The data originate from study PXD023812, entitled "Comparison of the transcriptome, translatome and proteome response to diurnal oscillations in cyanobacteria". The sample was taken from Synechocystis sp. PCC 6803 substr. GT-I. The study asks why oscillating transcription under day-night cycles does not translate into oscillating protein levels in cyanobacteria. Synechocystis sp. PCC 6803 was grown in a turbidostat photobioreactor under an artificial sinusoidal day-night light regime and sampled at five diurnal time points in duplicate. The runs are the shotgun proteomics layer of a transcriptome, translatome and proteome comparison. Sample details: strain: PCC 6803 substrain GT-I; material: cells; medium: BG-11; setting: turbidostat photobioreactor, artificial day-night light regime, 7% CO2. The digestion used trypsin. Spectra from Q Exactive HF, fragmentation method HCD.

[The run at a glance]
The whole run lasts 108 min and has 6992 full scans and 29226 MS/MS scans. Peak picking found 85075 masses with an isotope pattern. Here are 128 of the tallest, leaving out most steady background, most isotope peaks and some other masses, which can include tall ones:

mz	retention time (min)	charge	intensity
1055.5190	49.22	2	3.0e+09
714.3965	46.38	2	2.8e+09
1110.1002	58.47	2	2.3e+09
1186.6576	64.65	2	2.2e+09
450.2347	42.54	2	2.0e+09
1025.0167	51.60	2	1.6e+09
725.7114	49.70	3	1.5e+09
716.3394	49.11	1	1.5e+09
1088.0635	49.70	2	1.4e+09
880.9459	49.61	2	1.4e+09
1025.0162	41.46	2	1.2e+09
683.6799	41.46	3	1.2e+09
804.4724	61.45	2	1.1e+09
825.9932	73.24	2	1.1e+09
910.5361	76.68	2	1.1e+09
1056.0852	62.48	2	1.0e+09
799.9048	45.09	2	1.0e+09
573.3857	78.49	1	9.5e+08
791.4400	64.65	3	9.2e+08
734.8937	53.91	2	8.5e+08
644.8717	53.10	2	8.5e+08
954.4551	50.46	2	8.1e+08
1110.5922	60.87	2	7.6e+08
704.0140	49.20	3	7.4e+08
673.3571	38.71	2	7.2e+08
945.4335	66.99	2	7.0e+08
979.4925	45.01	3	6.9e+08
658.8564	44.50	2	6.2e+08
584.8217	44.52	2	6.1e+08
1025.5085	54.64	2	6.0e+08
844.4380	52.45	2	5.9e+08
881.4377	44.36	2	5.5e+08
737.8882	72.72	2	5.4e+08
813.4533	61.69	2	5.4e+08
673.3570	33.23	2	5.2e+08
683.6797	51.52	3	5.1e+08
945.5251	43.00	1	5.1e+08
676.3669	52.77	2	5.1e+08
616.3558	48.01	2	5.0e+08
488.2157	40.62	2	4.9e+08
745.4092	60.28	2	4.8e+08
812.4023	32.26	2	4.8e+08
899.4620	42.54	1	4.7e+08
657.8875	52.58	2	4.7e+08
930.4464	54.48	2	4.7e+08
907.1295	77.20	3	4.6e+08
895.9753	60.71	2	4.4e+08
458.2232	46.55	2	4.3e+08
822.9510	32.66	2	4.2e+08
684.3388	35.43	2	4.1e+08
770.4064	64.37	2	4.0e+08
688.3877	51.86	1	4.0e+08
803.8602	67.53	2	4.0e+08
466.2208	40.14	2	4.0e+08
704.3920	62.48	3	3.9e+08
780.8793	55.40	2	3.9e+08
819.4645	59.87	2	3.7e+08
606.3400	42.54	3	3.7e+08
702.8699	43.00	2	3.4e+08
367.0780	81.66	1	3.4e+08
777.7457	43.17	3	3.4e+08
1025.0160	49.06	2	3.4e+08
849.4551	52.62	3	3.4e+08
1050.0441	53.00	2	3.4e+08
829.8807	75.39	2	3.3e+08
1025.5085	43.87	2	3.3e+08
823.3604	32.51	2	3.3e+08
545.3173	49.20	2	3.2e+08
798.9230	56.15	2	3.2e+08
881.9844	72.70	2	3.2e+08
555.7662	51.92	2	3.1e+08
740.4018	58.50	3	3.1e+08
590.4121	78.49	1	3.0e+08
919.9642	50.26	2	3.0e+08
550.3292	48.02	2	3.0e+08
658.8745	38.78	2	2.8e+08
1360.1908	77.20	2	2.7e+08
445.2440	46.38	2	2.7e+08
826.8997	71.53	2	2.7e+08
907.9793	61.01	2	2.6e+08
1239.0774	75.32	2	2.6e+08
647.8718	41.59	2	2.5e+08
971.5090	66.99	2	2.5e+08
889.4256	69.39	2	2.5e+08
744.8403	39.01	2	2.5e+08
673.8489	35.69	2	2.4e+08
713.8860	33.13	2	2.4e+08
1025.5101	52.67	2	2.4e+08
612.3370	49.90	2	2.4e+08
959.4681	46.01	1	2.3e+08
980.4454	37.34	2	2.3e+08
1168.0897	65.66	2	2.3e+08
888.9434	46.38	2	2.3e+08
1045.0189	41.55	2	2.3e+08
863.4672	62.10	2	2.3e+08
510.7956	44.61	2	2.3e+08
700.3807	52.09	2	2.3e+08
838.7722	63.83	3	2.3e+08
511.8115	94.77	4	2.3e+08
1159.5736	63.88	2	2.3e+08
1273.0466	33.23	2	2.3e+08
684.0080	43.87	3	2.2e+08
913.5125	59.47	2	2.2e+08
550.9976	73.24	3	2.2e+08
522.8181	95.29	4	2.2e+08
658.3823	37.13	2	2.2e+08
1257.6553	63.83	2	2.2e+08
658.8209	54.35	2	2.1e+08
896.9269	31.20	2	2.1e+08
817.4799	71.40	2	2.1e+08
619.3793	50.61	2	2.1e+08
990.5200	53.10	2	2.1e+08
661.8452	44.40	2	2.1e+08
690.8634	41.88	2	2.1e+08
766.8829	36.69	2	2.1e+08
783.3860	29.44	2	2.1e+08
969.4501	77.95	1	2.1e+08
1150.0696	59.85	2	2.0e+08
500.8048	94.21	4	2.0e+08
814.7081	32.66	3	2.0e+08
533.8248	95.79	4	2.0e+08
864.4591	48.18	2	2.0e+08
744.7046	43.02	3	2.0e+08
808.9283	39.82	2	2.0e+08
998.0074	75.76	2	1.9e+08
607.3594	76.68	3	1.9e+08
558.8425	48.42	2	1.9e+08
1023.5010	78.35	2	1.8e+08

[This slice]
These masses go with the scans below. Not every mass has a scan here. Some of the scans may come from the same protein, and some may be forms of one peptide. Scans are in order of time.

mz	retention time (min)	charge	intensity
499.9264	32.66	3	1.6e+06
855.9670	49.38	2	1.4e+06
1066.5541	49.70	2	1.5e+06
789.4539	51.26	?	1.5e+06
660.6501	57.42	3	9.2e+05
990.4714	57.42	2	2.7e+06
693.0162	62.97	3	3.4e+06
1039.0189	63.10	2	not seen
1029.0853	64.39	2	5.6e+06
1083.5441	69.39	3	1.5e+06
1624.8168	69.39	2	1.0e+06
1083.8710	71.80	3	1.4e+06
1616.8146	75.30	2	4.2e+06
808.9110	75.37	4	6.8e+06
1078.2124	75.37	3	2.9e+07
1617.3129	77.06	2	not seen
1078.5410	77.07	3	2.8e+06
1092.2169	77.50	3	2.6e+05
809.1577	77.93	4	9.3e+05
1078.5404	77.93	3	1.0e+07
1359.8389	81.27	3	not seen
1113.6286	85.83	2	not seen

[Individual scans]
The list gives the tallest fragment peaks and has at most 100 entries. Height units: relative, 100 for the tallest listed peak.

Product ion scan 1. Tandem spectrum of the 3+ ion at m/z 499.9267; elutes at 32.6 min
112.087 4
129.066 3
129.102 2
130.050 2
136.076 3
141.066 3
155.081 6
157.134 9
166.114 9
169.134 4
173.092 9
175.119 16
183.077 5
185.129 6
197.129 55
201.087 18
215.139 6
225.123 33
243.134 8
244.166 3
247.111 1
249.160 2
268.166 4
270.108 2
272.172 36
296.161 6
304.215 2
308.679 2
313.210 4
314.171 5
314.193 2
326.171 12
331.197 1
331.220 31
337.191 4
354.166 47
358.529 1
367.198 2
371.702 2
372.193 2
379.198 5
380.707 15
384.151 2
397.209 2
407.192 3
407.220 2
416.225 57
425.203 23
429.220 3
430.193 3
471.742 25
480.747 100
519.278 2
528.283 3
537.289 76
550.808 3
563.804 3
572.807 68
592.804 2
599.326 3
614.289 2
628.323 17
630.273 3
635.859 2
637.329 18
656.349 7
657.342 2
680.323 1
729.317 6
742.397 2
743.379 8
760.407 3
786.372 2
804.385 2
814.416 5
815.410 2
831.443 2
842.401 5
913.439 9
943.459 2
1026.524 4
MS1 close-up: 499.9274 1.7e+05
Candidates, best first:
* ELE(-18.01)ALEASGGIDRR (high, 85%)
Source protein: Small ribosomal subunit protein uS2 (rpsB, P74071)
Matched peaks: 175.12 = y1, 331.22 = y2, 166.11 = y2^2, 308.68 = y5^2, 337.19 = y6^2, 760.41 = y7, 380.71 = y7^2, 831.44 = y8, 416.23 = y8^2, 480.75 = y9^2, 537.29 = y10^2, 572.81 = y11^2, 628.32 = y12^2, 243.13 = b2, 354.17 = b3, 425.20 = b4, 313.21 = y2-H2O, 314.19 = y2-NH3, 429.22 = y3-NH3, 599.33 = y5-NH3, 656.35 = y6-NH3, 742.40 = y7-H2O, 743.38 = y7-NH3, 371.70 = y7-H2O^2, 372.19 = y7-NH3^2, 814.42 = y8-NH3, 407.22 = y8-H2O^2, 943.46 = y9-NH3, 471.74 = y9-H2O^2, 528.28 = y10-H2O^2, 563.80 = y11-H2O^2, 225.12 = b2-H2O, 407.19 = b4-H2O, 215.14 = a2, 326.17 = a3, 397.21 = a4, 155.08 = internal E(-18.01)A-CO, 157.13 = internal AL-CO, 173.09 = internal EA-CO, 183.08 = internal E(-18.01)A, 185.13 = internal AL, 201.09 = internal EA, 296.16 = internal LE(-18.01)A, 314.17 = internal ALE, 112.09 = immonium R-NH3

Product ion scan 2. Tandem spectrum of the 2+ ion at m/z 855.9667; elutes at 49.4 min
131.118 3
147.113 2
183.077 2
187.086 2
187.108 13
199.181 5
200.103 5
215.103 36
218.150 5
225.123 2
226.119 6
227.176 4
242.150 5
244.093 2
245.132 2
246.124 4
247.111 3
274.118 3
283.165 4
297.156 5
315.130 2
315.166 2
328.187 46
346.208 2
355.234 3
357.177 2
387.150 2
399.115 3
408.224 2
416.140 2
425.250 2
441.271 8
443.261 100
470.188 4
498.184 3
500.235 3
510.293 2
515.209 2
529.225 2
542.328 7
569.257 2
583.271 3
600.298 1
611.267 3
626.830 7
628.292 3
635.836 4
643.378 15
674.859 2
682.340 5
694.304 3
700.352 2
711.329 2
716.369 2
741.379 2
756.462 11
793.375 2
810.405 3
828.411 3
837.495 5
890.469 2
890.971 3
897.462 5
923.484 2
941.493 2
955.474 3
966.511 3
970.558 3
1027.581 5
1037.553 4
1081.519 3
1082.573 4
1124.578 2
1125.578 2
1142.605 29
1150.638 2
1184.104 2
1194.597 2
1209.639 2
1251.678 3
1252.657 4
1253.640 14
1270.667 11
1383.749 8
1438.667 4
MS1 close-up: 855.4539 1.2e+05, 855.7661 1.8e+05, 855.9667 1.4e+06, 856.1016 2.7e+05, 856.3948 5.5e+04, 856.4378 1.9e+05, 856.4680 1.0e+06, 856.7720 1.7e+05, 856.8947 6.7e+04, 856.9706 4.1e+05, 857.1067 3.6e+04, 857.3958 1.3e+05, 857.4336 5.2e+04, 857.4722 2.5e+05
Candidates, best first:
* DVILQN(+0.98)GDVITVPQAK (very high, 99%)
Source protein: GumB protein (gumB, P73198)
Matched peaks: 147.11 = y1, 218.15 = y2, 346.21 = y3, 443.26 = y4, 542.33 = y5, 643.38 = y6, 756.46 = y7, 970.56 = y9, 1027.58 = y10, 1142.61 = y11, 1270.67 = y12, 635.84 = y12^2, 1383.75 = y13, 215.10 = b2, 328.19 = b3, 441.27 = b4, 741.38 = b7, 955.47 = b9, 425.25 = y4-H2O, 1125.58 = y11-NH3, 1252.66 = y12-H2O, 1253.64 = y12-NH3, 626.83 = y12-H2O^2, 187.11 = a2, 199.18 = internal IL-CO, 200.10 = internal QA, 226.12 = internal PQ, 227.18 = internal IL, 242.15 = internal LQ, 244.09 = internal QN(+0.98), 297.16 = internal PQA, 355.23 = internal ILQ, 357.18 = internal LQN(+0.98), 387.15 = internal N(+0.98)GDV, 416.14 = internal QN(+0.98)GD

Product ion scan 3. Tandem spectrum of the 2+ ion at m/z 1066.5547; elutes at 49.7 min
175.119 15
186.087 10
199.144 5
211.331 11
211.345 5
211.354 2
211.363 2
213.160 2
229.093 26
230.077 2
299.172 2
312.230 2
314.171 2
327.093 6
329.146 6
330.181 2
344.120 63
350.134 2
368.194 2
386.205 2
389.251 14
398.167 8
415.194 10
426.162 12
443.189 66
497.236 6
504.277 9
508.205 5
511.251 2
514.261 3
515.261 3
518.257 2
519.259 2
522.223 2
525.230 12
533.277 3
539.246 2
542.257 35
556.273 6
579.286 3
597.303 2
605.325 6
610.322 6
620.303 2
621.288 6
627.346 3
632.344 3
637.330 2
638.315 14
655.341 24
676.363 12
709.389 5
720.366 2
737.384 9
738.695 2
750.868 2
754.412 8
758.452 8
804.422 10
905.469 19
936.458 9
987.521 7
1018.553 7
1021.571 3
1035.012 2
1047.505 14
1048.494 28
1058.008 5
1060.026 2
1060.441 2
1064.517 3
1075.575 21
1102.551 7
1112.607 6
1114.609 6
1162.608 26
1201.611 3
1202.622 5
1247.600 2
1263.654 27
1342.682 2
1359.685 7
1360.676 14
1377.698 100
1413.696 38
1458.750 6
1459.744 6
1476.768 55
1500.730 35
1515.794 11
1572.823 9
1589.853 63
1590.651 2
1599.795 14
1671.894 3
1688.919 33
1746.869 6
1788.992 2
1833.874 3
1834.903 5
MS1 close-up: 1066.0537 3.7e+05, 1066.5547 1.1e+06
Candidates, best first:
* NNDVVLVNTSGLTQATDTLR as its M+1 isotope (very high, 99%)
Source protein: GumB protein (gumB, P73198)
Matched peaks: 175.12 = y1, 389.25 = y3, 504.28 = y4, 605.33 = y5, 676.36 = y6, 804.42 = y7, 905.47 = y8, 1018.55 = y9, 1075.58 = y10, 1162.61 = y11, 1263.65 = y12, 1377.70 = y13, 1476.77 = y14, 1589.85 = y15, 1688.92 = y16, 229.09 = b2, 344.12 = b3, 443.19 = b4, 542.26 = b5, 655.34 = b6, 754.41 = b7, 1359.69 = y13-H2O, 1360.68 = y13-NH3, 1458.75 = y14-H2O, 1459.74 = y14-NH3, 1572.82 = y15-NH3, 1671.89 = y16-NH3, 327.09 = b3-NH3, 426.16 = b4-NH3, 525.23 = b5-NH3, 637.33 = b6-H2O, 638.32 = b6-NH3, 737.38 = b7-NH3, 415.19 = a4, 514.26 = a5, 627.35 = a6, 199.14 = internal VV, 213.16 = internal VL, 230.08 = internal ND, 312.23 = internal VVL, 314.17 = internal DVV, 329.15 = internal NDV, 515.26 = a5 iso1

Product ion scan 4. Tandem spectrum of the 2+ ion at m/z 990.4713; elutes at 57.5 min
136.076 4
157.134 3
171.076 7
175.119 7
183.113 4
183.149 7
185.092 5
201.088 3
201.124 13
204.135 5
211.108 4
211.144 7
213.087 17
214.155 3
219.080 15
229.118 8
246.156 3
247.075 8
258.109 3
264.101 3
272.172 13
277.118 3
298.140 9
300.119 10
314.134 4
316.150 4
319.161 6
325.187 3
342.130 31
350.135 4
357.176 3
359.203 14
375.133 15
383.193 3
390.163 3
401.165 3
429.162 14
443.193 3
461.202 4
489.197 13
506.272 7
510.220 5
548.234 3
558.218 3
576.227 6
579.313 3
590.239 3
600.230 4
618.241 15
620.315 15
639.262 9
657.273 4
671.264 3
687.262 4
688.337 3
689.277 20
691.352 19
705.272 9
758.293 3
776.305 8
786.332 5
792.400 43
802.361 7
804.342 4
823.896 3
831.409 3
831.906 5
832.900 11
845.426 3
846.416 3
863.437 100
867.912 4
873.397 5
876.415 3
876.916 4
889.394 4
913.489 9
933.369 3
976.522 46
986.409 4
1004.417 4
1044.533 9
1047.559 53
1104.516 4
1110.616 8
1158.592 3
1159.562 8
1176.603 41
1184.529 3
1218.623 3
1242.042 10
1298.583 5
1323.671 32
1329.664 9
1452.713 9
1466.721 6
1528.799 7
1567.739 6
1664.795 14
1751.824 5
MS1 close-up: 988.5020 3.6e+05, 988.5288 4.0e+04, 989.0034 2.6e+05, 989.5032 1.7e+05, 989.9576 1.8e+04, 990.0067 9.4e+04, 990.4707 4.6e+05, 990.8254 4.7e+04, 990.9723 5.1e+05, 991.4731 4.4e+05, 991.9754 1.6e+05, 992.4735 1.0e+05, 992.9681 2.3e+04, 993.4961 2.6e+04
Candidates, best first:
* EVSPDEFEAIATANFSPR (very high, 99%)
Source protein: GumB protein (gumB, P73198)
Matched peaks: 175.12 = y1, 272.17 = y2, 359.20 = y3, 506.27 = y4, 620.32 = y5, 691.35 = y6, 792.40 = y7, 863.44 = y8, 976.52 = y9, 1047.56 = y10, 1176.60 = y11, 1323.67 = y12, 1452.71 = y13, 1567.74 = y14, 1664.80 = y15, 832.90 = y15^2, 1751.82 = y16, 876.42 = y16^2, 229.12 = b2, 316.15 = b3, 657.27 = b6, 804.34 = b7, 1004.42 = b9, 845.43 = y8-H2O, 846.42 = y8-NH3, 1158.59 = y11-H2O, 823.90 = y15-H2O^2, 211.11 = b2-H2O, 298.14 = b3-H2O, 510.22 = b5-H2O, 639.26 = b6-H2O, 786.33 = b7-H2O, 986.41 = b9-H2O, 201.12 = a2, 185.09 = internal SP, 201.09 = internal EA, 213.09 = internal PD, 277.12 = internal EF, 300.12 = internal SPD, 342.13 = internal PDE, 429.16 = internal SPDE, 489.20 = internal PDEF, 618.24 = internal PDEFE, 689.28 = internal PDEFEA, 876.92 = y16^2 iso1
Likely co-fragmented peptide: DMQIDC(+57.02)TNYAYEHGIDMPEIVNWR/3 at m/z 990.77, with 247.08 = b2, 375.13 = b3, 913.49 = y7, 1044.53 = y8, 1159.56 = y9, 1329.66 = y11, 1466.72 = y12

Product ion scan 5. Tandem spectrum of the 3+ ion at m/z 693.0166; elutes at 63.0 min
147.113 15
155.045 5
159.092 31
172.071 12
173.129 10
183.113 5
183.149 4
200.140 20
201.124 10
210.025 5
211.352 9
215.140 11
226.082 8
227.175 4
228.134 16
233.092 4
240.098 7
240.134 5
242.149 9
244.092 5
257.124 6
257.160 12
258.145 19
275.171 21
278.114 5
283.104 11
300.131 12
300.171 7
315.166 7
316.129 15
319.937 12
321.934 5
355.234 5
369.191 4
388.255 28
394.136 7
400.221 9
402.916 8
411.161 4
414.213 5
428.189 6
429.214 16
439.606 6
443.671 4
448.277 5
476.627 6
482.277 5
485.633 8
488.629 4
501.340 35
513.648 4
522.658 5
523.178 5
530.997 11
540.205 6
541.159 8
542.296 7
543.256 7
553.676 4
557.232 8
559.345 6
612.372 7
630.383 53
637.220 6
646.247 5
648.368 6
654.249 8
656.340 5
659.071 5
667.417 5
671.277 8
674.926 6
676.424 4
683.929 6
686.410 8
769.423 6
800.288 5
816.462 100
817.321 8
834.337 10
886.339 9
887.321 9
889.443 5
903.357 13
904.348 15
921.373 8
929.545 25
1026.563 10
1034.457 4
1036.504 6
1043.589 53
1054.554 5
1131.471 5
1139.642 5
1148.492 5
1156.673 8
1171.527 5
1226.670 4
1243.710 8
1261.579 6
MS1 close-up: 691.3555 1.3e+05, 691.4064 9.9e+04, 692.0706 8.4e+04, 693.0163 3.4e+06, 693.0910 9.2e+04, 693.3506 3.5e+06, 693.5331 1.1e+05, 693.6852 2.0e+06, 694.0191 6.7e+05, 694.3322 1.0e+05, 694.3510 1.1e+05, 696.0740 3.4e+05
Candidates, best first:
* GNQQENYSINLWELLQK (very high, 99%)
Source protein: GumB protein (gumB, P73198)
Matched peaks: 147.11 = y1, 275.17 = y2, 388.26 = y3, 501.34 = y4, 630.38 = y5, 816.46 = y6, 929.55 = y7, 1043.59 = y8, 1156.67 = y9, 1243.71 = y10, 172.07 = b2, 300.13 = b3, 428.19 = b4, 557.23 = b5, 671.28 = b6, 834.34 = b7, 921.37 = b8, 1034.46 = b9, 1148.49 = b10, 1261.58 = b11, 257.16 = y2-H2O, 258.15 = y2-NH3, 612.37 = y5-H2O, 400.22 = y6-NH3^2, 1026.56 = y8-NH3, 1139.64 = y9-NH3, 1226.67 = y10-NH3, 155.05 = b2-NH3, 283.10 = b3-NH3, 411.16 = b4-NH3, 540.21 = b5-NH3, 654.25 = b6-NH3, 903.36 = b8-H2O, 904.35 = b8-NH3, 1131.47 = b10-NH3, 173.13 = internal SI-CO, 183.11 = internal SI-H2O, 200.14 = internal IN-CO, 201.12 = internal SI, 226.08 = internal EN-H2O, 227.18 = internal LL, 228.13 = internal IN, 242.15 = internal LQ, 244.09 = internal EN, 257.12 = internal QQ, 278.11 = internal NY, 300.17 = internal LW, 315.17 = internal SIN, 316.13 = internal WE, 355.23 = internal LLQ, 414.21 = internal NLW, 429.21 = internal LWE, 542.30 = internal LWEL, 543.26 = internal NLWE, 159.09 = immonium W

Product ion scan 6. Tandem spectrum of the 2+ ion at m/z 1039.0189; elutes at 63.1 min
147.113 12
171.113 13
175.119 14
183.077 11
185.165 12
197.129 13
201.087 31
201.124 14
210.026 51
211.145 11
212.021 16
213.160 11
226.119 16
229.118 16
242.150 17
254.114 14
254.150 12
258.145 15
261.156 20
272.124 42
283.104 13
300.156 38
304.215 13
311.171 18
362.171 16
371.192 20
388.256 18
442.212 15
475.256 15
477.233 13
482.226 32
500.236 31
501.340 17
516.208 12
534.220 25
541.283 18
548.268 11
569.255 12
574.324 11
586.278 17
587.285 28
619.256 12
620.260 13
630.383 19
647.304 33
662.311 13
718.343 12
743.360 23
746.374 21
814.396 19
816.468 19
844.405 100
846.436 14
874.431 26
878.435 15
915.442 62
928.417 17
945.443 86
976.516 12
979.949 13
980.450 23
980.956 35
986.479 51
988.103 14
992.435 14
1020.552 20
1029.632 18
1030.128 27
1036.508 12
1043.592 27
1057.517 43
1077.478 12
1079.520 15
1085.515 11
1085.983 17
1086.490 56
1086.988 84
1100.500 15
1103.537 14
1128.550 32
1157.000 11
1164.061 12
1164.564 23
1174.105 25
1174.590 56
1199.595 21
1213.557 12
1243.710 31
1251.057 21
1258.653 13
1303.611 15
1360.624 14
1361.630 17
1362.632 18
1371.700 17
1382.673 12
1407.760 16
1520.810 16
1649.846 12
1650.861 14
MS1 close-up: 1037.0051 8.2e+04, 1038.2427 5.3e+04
The same neutral mass as scan 5, in a different charge state and at about the same time. Shared peaks include that scan's y1, y3, y4, y5, y6, y8 and y10.
Candidates, best first:
* GNQQENYSINLWELLQK (high, 90%)
Source protein: GumB protein (gumB, P73198)
Matched peaks: 147.11 = y1, 388.26 = y3, 501.34 = y4, 630.38 = y5, 816.47 = y6, 1043.59 = y8, 1243.71 = y10, 1520.81 = y12, 1649.85 = y13, 258.15 = y2-NH3, 283.10 = b3-NH3, 1650.86 = y13 iso1
Likely co-fragmented peptide: QIEEAFGVSAAAPVGGMVMAAAAAAPAEAAEEK/3 at m/z 1039.18, with 242.15 = b2, 371.19 = b3, 500.24 = b4, 718.34 = b6, 844.41 = y8, 874.43 = b8, 915.44 = y9, 986.48 = y10, 1057.52 = y11, 1103.54 = b11, 1128.55 = y12, 1199.60 = y13

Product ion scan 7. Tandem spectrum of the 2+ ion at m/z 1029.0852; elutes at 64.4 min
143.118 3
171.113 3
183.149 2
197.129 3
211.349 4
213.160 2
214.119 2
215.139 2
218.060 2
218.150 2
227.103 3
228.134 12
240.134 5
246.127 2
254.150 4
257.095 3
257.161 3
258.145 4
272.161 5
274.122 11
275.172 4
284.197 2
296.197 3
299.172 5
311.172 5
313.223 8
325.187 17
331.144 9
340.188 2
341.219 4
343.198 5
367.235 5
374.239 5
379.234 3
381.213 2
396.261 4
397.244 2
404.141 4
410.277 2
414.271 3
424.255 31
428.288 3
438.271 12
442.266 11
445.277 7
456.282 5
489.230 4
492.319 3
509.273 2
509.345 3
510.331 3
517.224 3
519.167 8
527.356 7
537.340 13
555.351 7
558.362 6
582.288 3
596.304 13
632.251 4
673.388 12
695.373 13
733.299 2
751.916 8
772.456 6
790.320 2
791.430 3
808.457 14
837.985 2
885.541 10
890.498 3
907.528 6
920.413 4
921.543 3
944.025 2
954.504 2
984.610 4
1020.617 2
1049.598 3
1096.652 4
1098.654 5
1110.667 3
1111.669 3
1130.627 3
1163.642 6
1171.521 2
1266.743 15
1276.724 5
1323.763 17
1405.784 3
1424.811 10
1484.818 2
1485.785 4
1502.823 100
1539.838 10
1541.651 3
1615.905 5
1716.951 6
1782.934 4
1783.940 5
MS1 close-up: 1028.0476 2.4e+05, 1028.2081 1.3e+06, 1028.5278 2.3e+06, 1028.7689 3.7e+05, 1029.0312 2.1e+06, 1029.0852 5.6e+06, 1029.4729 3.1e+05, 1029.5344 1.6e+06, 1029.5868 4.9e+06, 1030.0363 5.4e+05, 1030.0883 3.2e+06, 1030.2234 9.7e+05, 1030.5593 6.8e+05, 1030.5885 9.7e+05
Candidates, best first:
* VAGLTIPELNQILVSQYAK (very high, 99%)
Source protein: GumB protein (gumB, P73198)
Matched peaks: 218.15 = y2, 381.21 = y3, 509.27 = y4, 596.30 = y5, 695.37 = y6, 808.46 = y7, 921.54 = y8, 1049.60 = y9, 1163.64 = y10, 1276.72 = y11, 1502.82 = y13, 751.92 = y13^2, 1615.91 = y14, 1716.95 = y15, 944.03 = y17^2, 171.11 = b2, 228.13 = b3, 341.22 = b4, 442.27 = b5, 555.35 = b6, 791.43 = y7-NH3, 1484.82 = y13-H2O, 1485.79 = y13-NH3, 424.26 = b5-H2O, 537.34 = b6-H2O, 143.12 = a2, 313.22 = a4, 414.27 = a5, 527.36 = a6, 197.13 = internal LT-H2O, 213.16 = internal LV, 215.14 = internal LT, 227.10 = internal PE, 254.15 = internal GLT-H2O, 272.16 = internal GLT, 340.19 = internal IPE, 343.20 = internal AGLT, 582.29 = internal PELNQ

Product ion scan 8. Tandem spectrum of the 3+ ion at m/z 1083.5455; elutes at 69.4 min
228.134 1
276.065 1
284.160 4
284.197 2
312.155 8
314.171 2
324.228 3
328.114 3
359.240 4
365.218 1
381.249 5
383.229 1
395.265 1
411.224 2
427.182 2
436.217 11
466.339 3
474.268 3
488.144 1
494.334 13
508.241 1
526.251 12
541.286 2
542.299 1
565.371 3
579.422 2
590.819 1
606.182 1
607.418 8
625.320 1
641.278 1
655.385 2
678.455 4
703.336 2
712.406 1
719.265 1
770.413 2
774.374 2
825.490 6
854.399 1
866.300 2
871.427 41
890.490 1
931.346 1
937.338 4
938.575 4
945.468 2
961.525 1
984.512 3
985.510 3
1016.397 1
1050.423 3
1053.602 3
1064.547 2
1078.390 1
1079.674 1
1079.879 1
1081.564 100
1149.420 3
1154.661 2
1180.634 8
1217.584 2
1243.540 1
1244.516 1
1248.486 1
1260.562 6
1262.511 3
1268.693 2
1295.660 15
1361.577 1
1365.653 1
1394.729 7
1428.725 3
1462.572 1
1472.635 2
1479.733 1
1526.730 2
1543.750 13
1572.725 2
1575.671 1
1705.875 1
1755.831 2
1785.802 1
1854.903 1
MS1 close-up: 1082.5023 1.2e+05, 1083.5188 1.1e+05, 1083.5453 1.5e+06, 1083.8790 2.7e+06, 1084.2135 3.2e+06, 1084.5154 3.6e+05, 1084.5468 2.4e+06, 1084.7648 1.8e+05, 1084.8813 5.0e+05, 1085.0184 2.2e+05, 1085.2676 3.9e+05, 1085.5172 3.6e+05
Candidates, best first:
* LGIPIIAM(+15.99)LDTNC(+57.02)DPDVVDVPIPANDDAIR (very high, 99%)
Source protein: Small ribosomal subunit protein uS2 (rpsB, P74071)
Matched peaks: 359.24 = y3, 474.27 = y4, 703.34 = y6, 774.37 = y7, 871.43 = y8, 436.22 = y8^2, 984.51 = y9, 1081.56 = y10, 541.29 = y10^2, 1180.63 = y11, 590.82 = y11^2, 1295.66 = y12, 1394.73 = y13, 1705.88 = y16, 284.20 = b3, 381.25 = b4, 494.33 = b5, 607.42 = b6, 678.46 = b7, 825.49 = b8, 938.58 = b9, 1053.60 = b10, 1268.69 = b12, 1428.73 = b13, 1543.75 = b14, 1755.83 = b16, 1854.90 = b17, 854.40 = y8-NH3, 1064.55 = y10-NH3, 1526.73 = b14-NH3, 466.34 = a5, 579.42 = a6, 276.07 = internal C(+57.02)D, 312.16 = internal PDV, 314.17 = internal DVV, 324.23 = internal IPI, 328.11 = internal DPD, 395.27 = internal PIIA, 411.22 = internal PDVV, 427.18 = internal DPDV, 488.14 = internal C(+57.02)DPD, 526.25 = internal PDVVD, 542.30 = internal PIIAM(+15.99), 625.32 = internal PDVVDV, 655.39 = internal PIIAM(+15.99)L, 985.51 = y9 iso1

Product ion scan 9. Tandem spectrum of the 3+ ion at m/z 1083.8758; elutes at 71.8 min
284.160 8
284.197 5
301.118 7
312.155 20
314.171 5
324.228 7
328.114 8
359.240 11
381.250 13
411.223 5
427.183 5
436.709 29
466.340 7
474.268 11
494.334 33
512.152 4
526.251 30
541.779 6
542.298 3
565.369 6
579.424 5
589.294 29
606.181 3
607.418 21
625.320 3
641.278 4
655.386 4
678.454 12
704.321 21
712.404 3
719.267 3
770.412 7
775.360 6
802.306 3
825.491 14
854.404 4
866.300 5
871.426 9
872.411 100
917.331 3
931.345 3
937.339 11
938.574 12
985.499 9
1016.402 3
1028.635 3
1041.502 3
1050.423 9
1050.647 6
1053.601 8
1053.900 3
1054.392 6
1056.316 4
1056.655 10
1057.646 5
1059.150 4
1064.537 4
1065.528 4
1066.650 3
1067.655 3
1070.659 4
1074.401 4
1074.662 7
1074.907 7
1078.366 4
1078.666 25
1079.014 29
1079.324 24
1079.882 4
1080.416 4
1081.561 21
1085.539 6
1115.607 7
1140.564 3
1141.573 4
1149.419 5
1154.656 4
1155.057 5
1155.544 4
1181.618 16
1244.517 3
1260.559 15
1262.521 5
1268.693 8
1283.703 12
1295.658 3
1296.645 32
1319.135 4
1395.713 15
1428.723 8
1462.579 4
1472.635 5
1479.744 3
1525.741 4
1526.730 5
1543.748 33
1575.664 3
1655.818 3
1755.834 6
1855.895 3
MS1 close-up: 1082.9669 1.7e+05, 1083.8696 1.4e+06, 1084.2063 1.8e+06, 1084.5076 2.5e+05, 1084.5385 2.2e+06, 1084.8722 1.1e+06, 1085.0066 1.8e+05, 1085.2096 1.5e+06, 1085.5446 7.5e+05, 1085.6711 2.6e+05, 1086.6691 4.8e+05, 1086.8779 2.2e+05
Compared with scan 8, the neutral mass is about 0.99 Da heavier. The peaks in common include that scan's b9, b10, b12, b13, b14, b16, y3 and y4. Shifted by that mass, divided by the ion's charge: that scan's y6 to 704.32, y7 to 775.36, y8 to 872.41, y8^2 to 436.71, y9 to 985.50.
Candidates, best first:
* LGIPIIAM(+15.99)LDTNC(+57.02)DPDVVDVPIPAN(+0.98)DDAIR (very high, 99%)
Source protein: Small ribosomal subunit protein uS2 (rpsB, P74071)
Matched peaks: 359.24 = y3, 474.27 = y4, 589.29 = y5, 704.32 = y6, 775.36 = y7, 872.41 = y8, 436.71 = y8^2, 985.50 = y9, 541.78 = y10^2, 1181.62 = y11, 1296.65 = y12, 1395.71 = y13, 284.20 = b3, 381.25 = b4, 494.33 = b5, 607.42 = b6, 678.45 = b7, 825.49 = b8, 938.57 = b9, 1053.60 = b10, 1154.66 = b11, 1268.69 = b12, 1428.72 = b13, 1543.75 = b14, 1755.83 = b16, 854.40 = y8-H2O, 1064.54 = y10-H2O, 1065.53 = y10-NH3, 1479.74 = b14-CH4SO, 1525.74 = b14-H2O, 1526.73 = b14-NH3, 466.34 = a5, 579.42 = a6, 312.16 = internal PDV, 314.17 = internal DVV, 324.23 = internal IPI, 328.11 = internal DPD, 411.22 = internal PDVV, 427.18 = internal DPDV, 526.25 = internal PDVVD, 542.30 = internal PIIAM(+15.99), 625.32 = internal PDVVDV, 655.39 = internal PIIAM(+15.99)L

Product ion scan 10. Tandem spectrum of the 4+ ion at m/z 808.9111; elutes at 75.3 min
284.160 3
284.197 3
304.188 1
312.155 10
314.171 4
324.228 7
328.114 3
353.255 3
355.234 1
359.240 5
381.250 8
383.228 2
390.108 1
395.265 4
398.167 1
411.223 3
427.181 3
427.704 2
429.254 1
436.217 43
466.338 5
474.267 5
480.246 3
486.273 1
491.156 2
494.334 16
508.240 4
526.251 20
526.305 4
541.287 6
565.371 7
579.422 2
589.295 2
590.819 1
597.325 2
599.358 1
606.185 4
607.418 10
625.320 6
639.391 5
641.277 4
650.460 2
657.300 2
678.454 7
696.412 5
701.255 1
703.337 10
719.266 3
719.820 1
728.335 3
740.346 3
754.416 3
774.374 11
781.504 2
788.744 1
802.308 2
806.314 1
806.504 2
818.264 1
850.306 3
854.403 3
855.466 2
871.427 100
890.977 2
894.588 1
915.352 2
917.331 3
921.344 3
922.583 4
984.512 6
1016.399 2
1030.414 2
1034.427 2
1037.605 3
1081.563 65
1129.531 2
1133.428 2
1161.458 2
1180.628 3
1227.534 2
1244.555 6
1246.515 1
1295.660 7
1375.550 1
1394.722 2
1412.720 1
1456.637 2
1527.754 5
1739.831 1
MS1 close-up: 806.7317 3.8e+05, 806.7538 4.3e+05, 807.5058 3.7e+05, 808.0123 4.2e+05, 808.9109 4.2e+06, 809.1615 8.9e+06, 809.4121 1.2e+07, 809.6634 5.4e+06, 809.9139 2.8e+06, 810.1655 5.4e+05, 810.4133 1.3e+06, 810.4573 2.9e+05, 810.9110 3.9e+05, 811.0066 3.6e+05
Relative to scan 8, this peptide measures about 16.00 Da lighter. The peaks in common include scan 8's y8^2, y9, y10, y10^2, y11, y11^2, y12 and y13. Shifted by that mass: scan 8's b9 to 922.58, b10 to 1037.61, b13 to 1412.72, b14 to 1527.75, b16 to 1739.83.
Candidates, best first:
* LGIPIIAMLDTNC(+57.02)DPDVVDVPIPANDDAIR (very high, 99%)
Source protein: Small ribosomal subunit protein uS2 (rpsB, P74071)
Matched peaks: 359.24 = y3, 474.27 = y4, 589.30 = y5, 703.34 = y6, 774.37 = y7, 871.43 = y8, 436.22 = y8^2, 984.51 = y9, 1081.56 = y10, 541.29 = y10^2, 1180.63 = y11, 590.82 = y11^2, 1295.66 = y12, 1394.72 = y13, 284.20 = b3, 381.25 = b4, 494.33 = b5, 607.42 = b6, 678.45 = b7, 922.58 = b9, 1037.61 = b10, 1412.72 = b13, 1527.75 = b14, 1739.83 = b16, 854.40 = y8-NH3, 427.70 = y8-NH3^2, 353.26 = a4, 466.34 = a5, 579.42 = a6, 650.46 = a7, 894.59 = a9, 312.16 = internal PDV, 314.17 = internal DVV, 324.23 = internal IPI, 328.11 = internal DPD, 390.11 = internal NC(+57.02)D, 395.27 = internal PIIA, 398.17 = internal PAND, 411.22 = internal PDVV, 427.18 = internal DPDV, 429.25 = internal IIAM, 491.16 = internal DTNC(+57.02), 526.25 = internal PDVVD, 526.31 = internal PIIAM, 625.32 = internal PDVVDV, 639.39 = internal PIIAML

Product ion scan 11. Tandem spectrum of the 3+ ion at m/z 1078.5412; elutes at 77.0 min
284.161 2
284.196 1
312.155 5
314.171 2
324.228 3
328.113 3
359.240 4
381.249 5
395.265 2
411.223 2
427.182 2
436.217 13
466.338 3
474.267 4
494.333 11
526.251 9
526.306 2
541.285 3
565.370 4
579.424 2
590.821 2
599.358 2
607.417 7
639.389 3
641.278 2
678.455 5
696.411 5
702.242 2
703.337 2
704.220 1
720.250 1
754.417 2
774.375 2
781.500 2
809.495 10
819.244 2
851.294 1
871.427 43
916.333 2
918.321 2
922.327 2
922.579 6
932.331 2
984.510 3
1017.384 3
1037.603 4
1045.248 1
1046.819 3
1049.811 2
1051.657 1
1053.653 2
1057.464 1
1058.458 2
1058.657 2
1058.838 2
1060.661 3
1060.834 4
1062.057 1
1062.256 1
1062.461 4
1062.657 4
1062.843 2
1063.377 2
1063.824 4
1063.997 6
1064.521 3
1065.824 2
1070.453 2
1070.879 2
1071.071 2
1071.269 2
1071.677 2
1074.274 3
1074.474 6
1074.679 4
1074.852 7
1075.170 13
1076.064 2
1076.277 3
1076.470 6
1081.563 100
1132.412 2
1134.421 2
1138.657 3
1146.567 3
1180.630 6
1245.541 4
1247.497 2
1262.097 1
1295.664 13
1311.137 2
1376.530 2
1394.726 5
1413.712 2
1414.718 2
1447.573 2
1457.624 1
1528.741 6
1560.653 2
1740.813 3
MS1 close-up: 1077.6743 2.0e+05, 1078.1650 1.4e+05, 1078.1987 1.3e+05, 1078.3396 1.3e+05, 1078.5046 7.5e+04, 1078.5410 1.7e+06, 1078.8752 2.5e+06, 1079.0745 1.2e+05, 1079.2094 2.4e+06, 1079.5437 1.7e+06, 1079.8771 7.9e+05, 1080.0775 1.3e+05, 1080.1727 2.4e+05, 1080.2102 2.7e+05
Relative to scan 10, this peptide measures about 0.99 Da heavier. Shared peaks include that scan's y8^2, y9, y10, y10^2, y11, y11^2, y12 and y13. Moved by the same mass: that scan's b13 to 1413.71, b14 to 1528.74, b16 to 1740.81.
Candidates, best first:
* LGIPIIAMLDTN(+0.98)C(+57.02)DPDVVDVPIPANDDAIR (very high, 98%)
Source protein: Small ribosomal subunit protein uS2 (rpsB, P74071)
Matched peaks: 359.24 = y3, 474.27 = y4, 703.34 = y6, 774.38 = y7, 871.43 = y8, 436.22 = y8^2, 984.51 = y9, 1081.56 = y10, 541.29 = y10^2, 1180.63 = y11, 590.82 = y11^2, 1295.66 = y12, 1394.73 = y13, 284.20 = b3, 381.25 = b4, 494.33 = b5, 607.42 = b6, 678.46 = b7, 809.50 = b8, 922.58 = b9, 1037.60 = b10, 1138.66 = b11, 1413.71 = b13, 1528.74 = b14, 1740.81 = b16, 466.34 = a5, 579.42 = a6, 781.50 = a8, 312.16 = internal PDV, 314.17 = internal DVV, 324.23 = internal IPI, 328.11 = internal DPD, 395.27 = internal PIIA, 411.22 = internal PDVV, 427.18 = internal DPDV, 526.25 = internal PDVVD, 526.31 = internal PIIAM, 639.39 = internal PIIAML, 1414.72 = b13 iso1

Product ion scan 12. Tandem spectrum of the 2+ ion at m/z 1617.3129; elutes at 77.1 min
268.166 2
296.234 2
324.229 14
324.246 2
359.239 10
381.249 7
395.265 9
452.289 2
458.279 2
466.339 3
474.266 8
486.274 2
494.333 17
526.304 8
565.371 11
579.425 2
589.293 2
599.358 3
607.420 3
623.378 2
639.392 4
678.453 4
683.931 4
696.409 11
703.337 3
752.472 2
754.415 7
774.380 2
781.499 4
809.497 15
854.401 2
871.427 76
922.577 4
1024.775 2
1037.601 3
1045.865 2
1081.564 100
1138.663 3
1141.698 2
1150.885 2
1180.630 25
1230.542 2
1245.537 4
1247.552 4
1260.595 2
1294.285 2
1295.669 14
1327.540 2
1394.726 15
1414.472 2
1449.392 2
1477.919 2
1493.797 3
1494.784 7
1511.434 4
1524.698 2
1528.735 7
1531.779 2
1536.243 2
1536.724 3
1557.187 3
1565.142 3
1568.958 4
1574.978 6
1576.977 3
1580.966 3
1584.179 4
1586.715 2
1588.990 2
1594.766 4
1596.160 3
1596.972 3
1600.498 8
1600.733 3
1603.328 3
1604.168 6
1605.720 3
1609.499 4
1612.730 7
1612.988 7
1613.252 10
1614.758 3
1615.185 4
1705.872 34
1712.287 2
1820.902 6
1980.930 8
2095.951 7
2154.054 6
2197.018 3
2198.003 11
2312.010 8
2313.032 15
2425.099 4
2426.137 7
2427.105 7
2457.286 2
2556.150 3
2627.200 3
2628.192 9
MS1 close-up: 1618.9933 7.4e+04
Same neutral mass as scan 11, at another charge and at about the same time. Shared peaks include scan 11's y4, y6, y7, y8, y10, y11, y12 and y13.
Candidates, best first:
* LGIPIIAMLDTN(+0.98)C(+57.02)DPDVVDVPIPANDDAIR (very high, 98%)
Source protein: Small ribosomal subunit protein uS2 (rpsB, P74071)
Matched peaks: 359.24 = y3, 474.27 = y4, 589.29 = y5, 703.34 = y6, 774.38 = y7, 871.43 = y8, 1081.56 = y10, 1180.63 = y11, 1295.67 = y12, 1394.73 = y13, 1493.80 = y14, 1705.87 = y16, 1820.90 = y17, 1980.93 = y18, 2095.95 = y19, 2197.02 = y20, 2425.10 = y22, 2556.15 = y23, 2627.20 = y24, 381.25 = b4, 494.33 = b5, 607.42 = b6, 678.45 = b7, 809.50 = b8, 922.58 = b9, 1037.60 = b10, 1138.66 = b11, 1528.74 = b14, 854.40 = y8-NH3, 466.34 = a5, 579.43 = a6, 781.50 = a8, 268.17 = internal GIP, 324.23 = internal IPI, 395.27 = internal PIIA, 526.30 = internal PIIAM, 639.39 = internal PIIAML, 2628.19 = y24 iso1

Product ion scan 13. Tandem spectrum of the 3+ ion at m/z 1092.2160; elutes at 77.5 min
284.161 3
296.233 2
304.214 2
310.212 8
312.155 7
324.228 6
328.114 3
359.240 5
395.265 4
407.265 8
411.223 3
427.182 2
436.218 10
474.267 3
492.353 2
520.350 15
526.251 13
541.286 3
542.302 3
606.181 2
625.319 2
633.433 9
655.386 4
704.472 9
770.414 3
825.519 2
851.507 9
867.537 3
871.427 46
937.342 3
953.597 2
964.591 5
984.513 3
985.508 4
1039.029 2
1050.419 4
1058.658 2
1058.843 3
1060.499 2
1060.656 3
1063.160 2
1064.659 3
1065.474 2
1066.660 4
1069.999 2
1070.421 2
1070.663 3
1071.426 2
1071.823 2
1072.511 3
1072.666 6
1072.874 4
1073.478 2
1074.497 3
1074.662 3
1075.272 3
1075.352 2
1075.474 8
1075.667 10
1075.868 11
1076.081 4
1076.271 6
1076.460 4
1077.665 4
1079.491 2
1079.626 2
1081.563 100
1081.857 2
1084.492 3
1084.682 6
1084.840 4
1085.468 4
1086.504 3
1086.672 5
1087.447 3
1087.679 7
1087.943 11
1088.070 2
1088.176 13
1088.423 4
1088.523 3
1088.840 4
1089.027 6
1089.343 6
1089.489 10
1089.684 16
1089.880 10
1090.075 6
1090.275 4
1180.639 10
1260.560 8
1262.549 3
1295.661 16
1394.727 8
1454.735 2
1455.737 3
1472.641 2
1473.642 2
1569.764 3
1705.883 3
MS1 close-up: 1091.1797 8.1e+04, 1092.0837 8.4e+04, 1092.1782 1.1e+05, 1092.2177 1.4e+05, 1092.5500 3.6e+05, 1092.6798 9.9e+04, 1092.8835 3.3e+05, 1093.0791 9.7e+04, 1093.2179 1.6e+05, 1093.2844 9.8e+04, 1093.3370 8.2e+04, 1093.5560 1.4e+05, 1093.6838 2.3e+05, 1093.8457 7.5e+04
Relative to scan 8, this peptide measures about 26.01 Da heavier. Recurring here: scan 8's y8^2, y9, y10, y10^2, y11, y12, y13 and y16. Shifted by that mass: that scan's b3 to 310.21, b4 to 407.27, b5 to 520.35, b6 to 633.43, b7 to 704.47.
Candidates, best first:
* (+26.02)-LGIPIIAM(+15.99)LDTNC(+57.02)DPDVVDVPIPANDDAIR (high, 85%)
Source protein: Small ribosomal subunit protein uS2 (rpsB, P74071)
Matched peaks: 359.24 = y3, 474.27 = y4, 871.43 = y8, 436.22 = y8^2, 984.51 = y9, 1081.56 = y10, 541.29 = y10^2, 1180.64 = y11, 1295.66 = y12, 1394.73 = y13, 1705.88 = y16, 310.21 = b3, 407.27 = b4, 520.35 = b5, 633.43 = b6, 704.47 = b7, 851.51 = b8, 964.59 = b9, 1079.63 = b10, 1454.74 = b13, 1569.76 = b14, 492.35 = a5, 312.16 = internal PDV, 324.23 = internal IPI, 328.11 = internal DPD, 395.27 = internal PIIA, 411.22 = internal PDVV, 427.18 = internal DPDV, 526.25 = internal PDVVD, 542.30 = internal PIIAM(+15.99), 625.32 = internal PDVVDV, 655.39 = internal PIIAM(+15.99)L, 1455.74 = b13 iso1

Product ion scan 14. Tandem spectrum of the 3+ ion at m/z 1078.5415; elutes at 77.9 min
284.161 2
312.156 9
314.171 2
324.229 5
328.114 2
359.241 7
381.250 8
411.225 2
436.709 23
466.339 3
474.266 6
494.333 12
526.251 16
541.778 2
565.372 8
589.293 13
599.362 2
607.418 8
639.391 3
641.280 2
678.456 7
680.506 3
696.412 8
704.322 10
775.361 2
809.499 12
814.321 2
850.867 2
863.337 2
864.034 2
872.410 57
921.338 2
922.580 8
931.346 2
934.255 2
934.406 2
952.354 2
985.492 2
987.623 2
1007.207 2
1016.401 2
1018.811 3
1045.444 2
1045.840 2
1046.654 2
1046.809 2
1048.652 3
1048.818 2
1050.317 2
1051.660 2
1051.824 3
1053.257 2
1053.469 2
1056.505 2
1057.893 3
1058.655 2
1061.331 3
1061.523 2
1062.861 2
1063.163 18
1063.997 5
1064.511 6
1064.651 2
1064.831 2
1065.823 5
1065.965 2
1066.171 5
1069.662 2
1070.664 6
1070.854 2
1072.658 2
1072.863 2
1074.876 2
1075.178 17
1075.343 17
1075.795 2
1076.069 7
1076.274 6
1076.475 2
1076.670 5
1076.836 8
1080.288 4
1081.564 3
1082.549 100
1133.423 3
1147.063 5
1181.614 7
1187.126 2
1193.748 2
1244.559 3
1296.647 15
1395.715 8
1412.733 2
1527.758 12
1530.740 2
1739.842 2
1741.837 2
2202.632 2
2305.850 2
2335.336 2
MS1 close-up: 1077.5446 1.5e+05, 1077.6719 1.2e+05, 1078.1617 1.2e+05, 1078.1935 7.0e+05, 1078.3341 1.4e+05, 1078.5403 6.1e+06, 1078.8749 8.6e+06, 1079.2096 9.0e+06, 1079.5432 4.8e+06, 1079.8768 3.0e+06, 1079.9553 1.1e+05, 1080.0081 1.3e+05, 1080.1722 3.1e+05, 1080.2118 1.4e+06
The same precursor as scan 11. A modification may sit on another residue here, which would move the fragments between the two sites. Recurring here: scan 11's b4, b5, b6, b7, b8, b9, y3 and y4.
Candidates, best first:
* LGIPIIAMLDTNC(+57.02)DPDVVDVPIPAN(+0.98)DDAIR (very high, 99%)
Source protein: Small ribosomal subunit protein uS2 (rpsB, P74071)
Matched peaks: 359.24 = y3, 474.27 = y4, 589.29 = y5, 704.32 = y6, 775.36 = y7, 872.41 = y8, 436.71 = y8^2, 985.49 = y9, 1082.55 = y10, 541.78 = y10^2, 1181.61 = y11, 1296.65 = y12, 1395.72 = y13, 381.25 = b4, 494.33 = b5, 607.42 = b6, 678.46 = b7, 809.50 = b8, 922.58 = b9, 1412.73 = b13, 1527.76 = b14, 1739.84 = b16, 466.34 = a5, 1072.86 = prec-NH3^3, 312.16 = internal PDV, 314.17 = internal DVV, 324.23 = internal IPI, 328.11 = internal DPD, 411.23 = internal PDVV, 526.25 = internal PDVVD, 639.39 = internal PIIAML

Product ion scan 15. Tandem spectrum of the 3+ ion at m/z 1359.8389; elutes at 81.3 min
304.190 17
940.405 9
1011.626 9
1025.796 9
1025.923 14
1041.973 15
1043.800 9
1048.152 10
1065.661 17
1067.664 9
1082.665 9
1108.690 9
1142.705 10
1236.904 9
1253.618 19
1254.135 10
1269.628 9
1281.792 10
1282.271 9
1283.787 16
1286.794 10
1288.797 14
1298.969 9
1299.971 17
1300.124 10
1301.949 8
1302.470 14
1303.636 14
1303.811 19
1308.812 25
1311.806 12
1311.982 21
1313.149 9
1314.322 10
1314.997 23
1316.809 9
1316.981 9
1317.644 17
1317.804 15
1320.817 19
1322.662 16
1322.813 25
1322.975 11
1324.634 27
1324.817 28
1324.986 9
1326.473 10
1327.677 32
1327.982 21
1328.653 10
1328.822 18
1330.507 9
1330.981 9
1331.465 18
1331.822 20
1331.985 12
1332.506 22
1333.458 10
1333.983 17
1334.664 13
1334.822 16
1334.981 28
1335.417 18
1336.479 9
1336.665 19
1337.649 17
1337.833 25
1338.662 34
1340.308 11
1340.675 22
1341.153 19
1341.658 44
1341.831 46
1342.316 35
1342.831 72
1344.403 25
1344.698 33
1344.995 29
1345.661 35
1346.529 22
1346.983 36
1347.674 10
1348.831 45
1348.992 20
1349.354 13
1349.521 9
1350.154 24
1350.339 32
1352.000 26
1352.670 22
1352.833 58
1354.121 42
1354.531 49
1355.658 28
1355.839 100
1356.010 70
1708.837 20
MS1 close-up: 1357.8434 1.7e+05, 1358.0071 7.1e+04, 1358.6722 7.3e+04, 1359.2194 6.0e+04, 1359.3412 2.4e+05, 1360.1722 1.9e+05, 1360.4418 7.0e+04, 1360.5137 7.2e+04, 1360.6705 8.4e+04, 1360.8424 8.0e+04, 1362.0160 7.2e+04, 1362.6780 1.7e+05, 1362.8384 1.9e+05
Candidates, best first: unassigned

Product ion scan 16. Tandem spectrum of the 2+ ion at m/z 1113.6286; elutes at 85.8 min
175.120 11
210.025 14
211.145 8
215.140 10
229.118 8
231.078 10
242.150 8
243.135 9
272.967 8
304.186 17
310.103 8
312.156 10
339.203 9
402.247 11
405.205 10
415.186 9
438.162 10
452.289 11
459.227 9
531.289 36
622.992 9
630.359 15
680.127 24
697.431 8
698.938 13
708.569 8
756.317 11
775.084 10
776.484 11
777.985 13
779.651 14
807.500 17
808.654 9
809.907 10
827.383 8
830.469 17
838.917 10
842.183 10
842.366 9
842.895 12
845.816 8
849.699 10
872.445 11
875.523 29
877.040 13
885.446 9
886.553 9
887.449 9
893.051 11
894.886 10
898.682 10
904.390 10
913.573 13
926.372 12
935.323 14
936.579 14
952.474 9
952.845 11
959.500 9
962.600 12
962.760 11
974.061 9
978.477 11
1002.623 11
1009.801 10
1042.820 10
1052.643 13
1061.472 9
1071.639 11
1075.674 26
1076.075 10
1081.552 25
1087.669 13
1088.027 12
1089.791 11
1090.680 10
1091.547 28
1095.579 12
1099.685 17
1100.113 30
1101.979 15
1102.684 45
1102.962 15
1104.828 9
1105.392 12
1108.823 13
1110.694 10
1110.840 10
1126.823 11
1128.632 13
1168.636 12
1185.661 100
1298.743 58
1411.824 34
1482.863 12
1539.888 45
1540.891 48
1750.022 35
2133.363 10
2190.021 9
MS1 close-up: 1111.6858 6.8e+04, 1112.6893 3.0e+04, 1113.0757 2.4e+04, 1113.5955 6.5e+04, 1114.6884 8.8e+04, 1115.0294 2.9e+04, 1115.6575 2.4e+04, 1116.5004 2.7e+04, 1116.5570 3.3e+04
Candidates, best first:
* ELFSPIGALLGGGALSIIDRLN (very high, 98%)
Source protein: GumB protein (gumB, P73198)
Matched peaks: 402.25 = y3, 630.36 = y5, 830.47 = y7, 1128.63 = y11, 1185.66 = y12, 1298.74 = y13, 1411.82 = y14, 1482.86 = y15, 1539.89 = y16, 1750.02 = y18, 875.52 = y18^2, 243.14 = b2, 229.12 = y2-NH3, 1168.64 = y12-NH3, 459.23 = b4-H2O, 215.14 = a2, 242.15 = internal IGA, 339.20 = internal PIGA, 452.29 = internal PIGAL, 1540.89 = y16 iso1

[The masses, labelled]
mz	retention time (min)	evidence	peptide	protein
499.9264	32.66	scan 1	ELE(-18.01)ALEASGGIDRR	rpsB
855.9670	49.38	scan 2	DVILQN(+0.98)GDVITVPQAK	gumB
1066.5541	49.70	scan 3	NNDVVLVNTSGLTQATDTLR as its M+1 isotope	gumB
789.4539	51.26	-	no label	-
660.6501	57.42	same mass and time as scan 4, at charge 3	EVSPDEFEAIATANFSPR	gumB
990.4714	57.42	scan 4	EVSPDEFEAIATANFSPR	gumB
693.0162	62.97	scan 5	GNQQENYSINLWELLQK	gumB
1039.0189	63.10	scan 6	GNQQENYSINLWELLQK	gumB
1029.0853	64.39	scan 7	VAGLTIPELNQILVSQYAK	gumB
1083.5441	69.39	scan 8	LGIPIIAM(+15.99)LDTNC(+57.02)DPDVVDVPIPANDDAIR	rpsB
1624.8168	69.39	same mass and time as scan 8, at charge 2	LGIPIIAM(+15.99)LDTNC(+57.02)DPDVVDVPIPANDDAIR	rpsB
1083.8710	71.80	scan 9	LGIPIIAM(+15.99)LDTNC(+57.02)DPDVVDVPIPAN(+0.98)DDAIR	rpsB
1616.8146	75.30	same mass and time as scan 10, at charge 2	LGIPIIAMLDTNC(+57.02)DPDVVDVPIPANDDAIR	rpsB
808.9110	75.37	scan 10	LGIPIIAMLDTNC(+57.02)DPDVVDVPIPANDDAIR	rpsB
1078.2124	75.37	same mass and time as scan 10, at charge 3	LGIPIIAMLDTNC(+57.02)DPDVVDVPIPANDDAIR	rpsB
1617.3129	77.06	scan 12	LGIPIIAMLDTN(+0.98)C(+57.02)DPDVVDVPIPANDDAIR	rpsB
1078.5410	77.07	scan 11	LGIPIIAMLDTN(+0.98)C(+57.02)DPDVVDVPIPANDDAIR	rpsB
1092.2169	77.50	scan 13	(+26.02)-LGIPIIAM(+15.99)LDTNC(+57.02)DPDVVDVPIPANDDAIR	rpsB
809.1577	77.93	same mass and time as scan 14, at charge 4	LGIPIIAMLDTNC(+57.02)DPDVVDVPIPAN(+0.98)DDAIR	rpsB
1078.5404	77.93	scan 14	LGIPIIAMLDTNC(+57.02)DPDVVDVPIPAN(+0.98)DDAIR	rpsB
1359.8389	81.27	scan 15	no label	-
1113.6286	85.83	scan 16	ELFSPIGALLGGGALSIIDRLN	gumB

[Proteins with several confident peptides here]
- Scans 1, 8, 9, 10, 11, 12, 13 and 14: 2 peptides of Small ribosomal subunit protein uS2 (rpsB, P74071). These scans cover residues 116-129 and 179-208 of its 269 residues.
- Scans 2, 3, 4, 5, 6, 7 and 16: 6 peptides of GumB protein (gumB, P73198). These scans cover residues 103-121, 191-207, 352-385 and 463-504 of its 504 residues.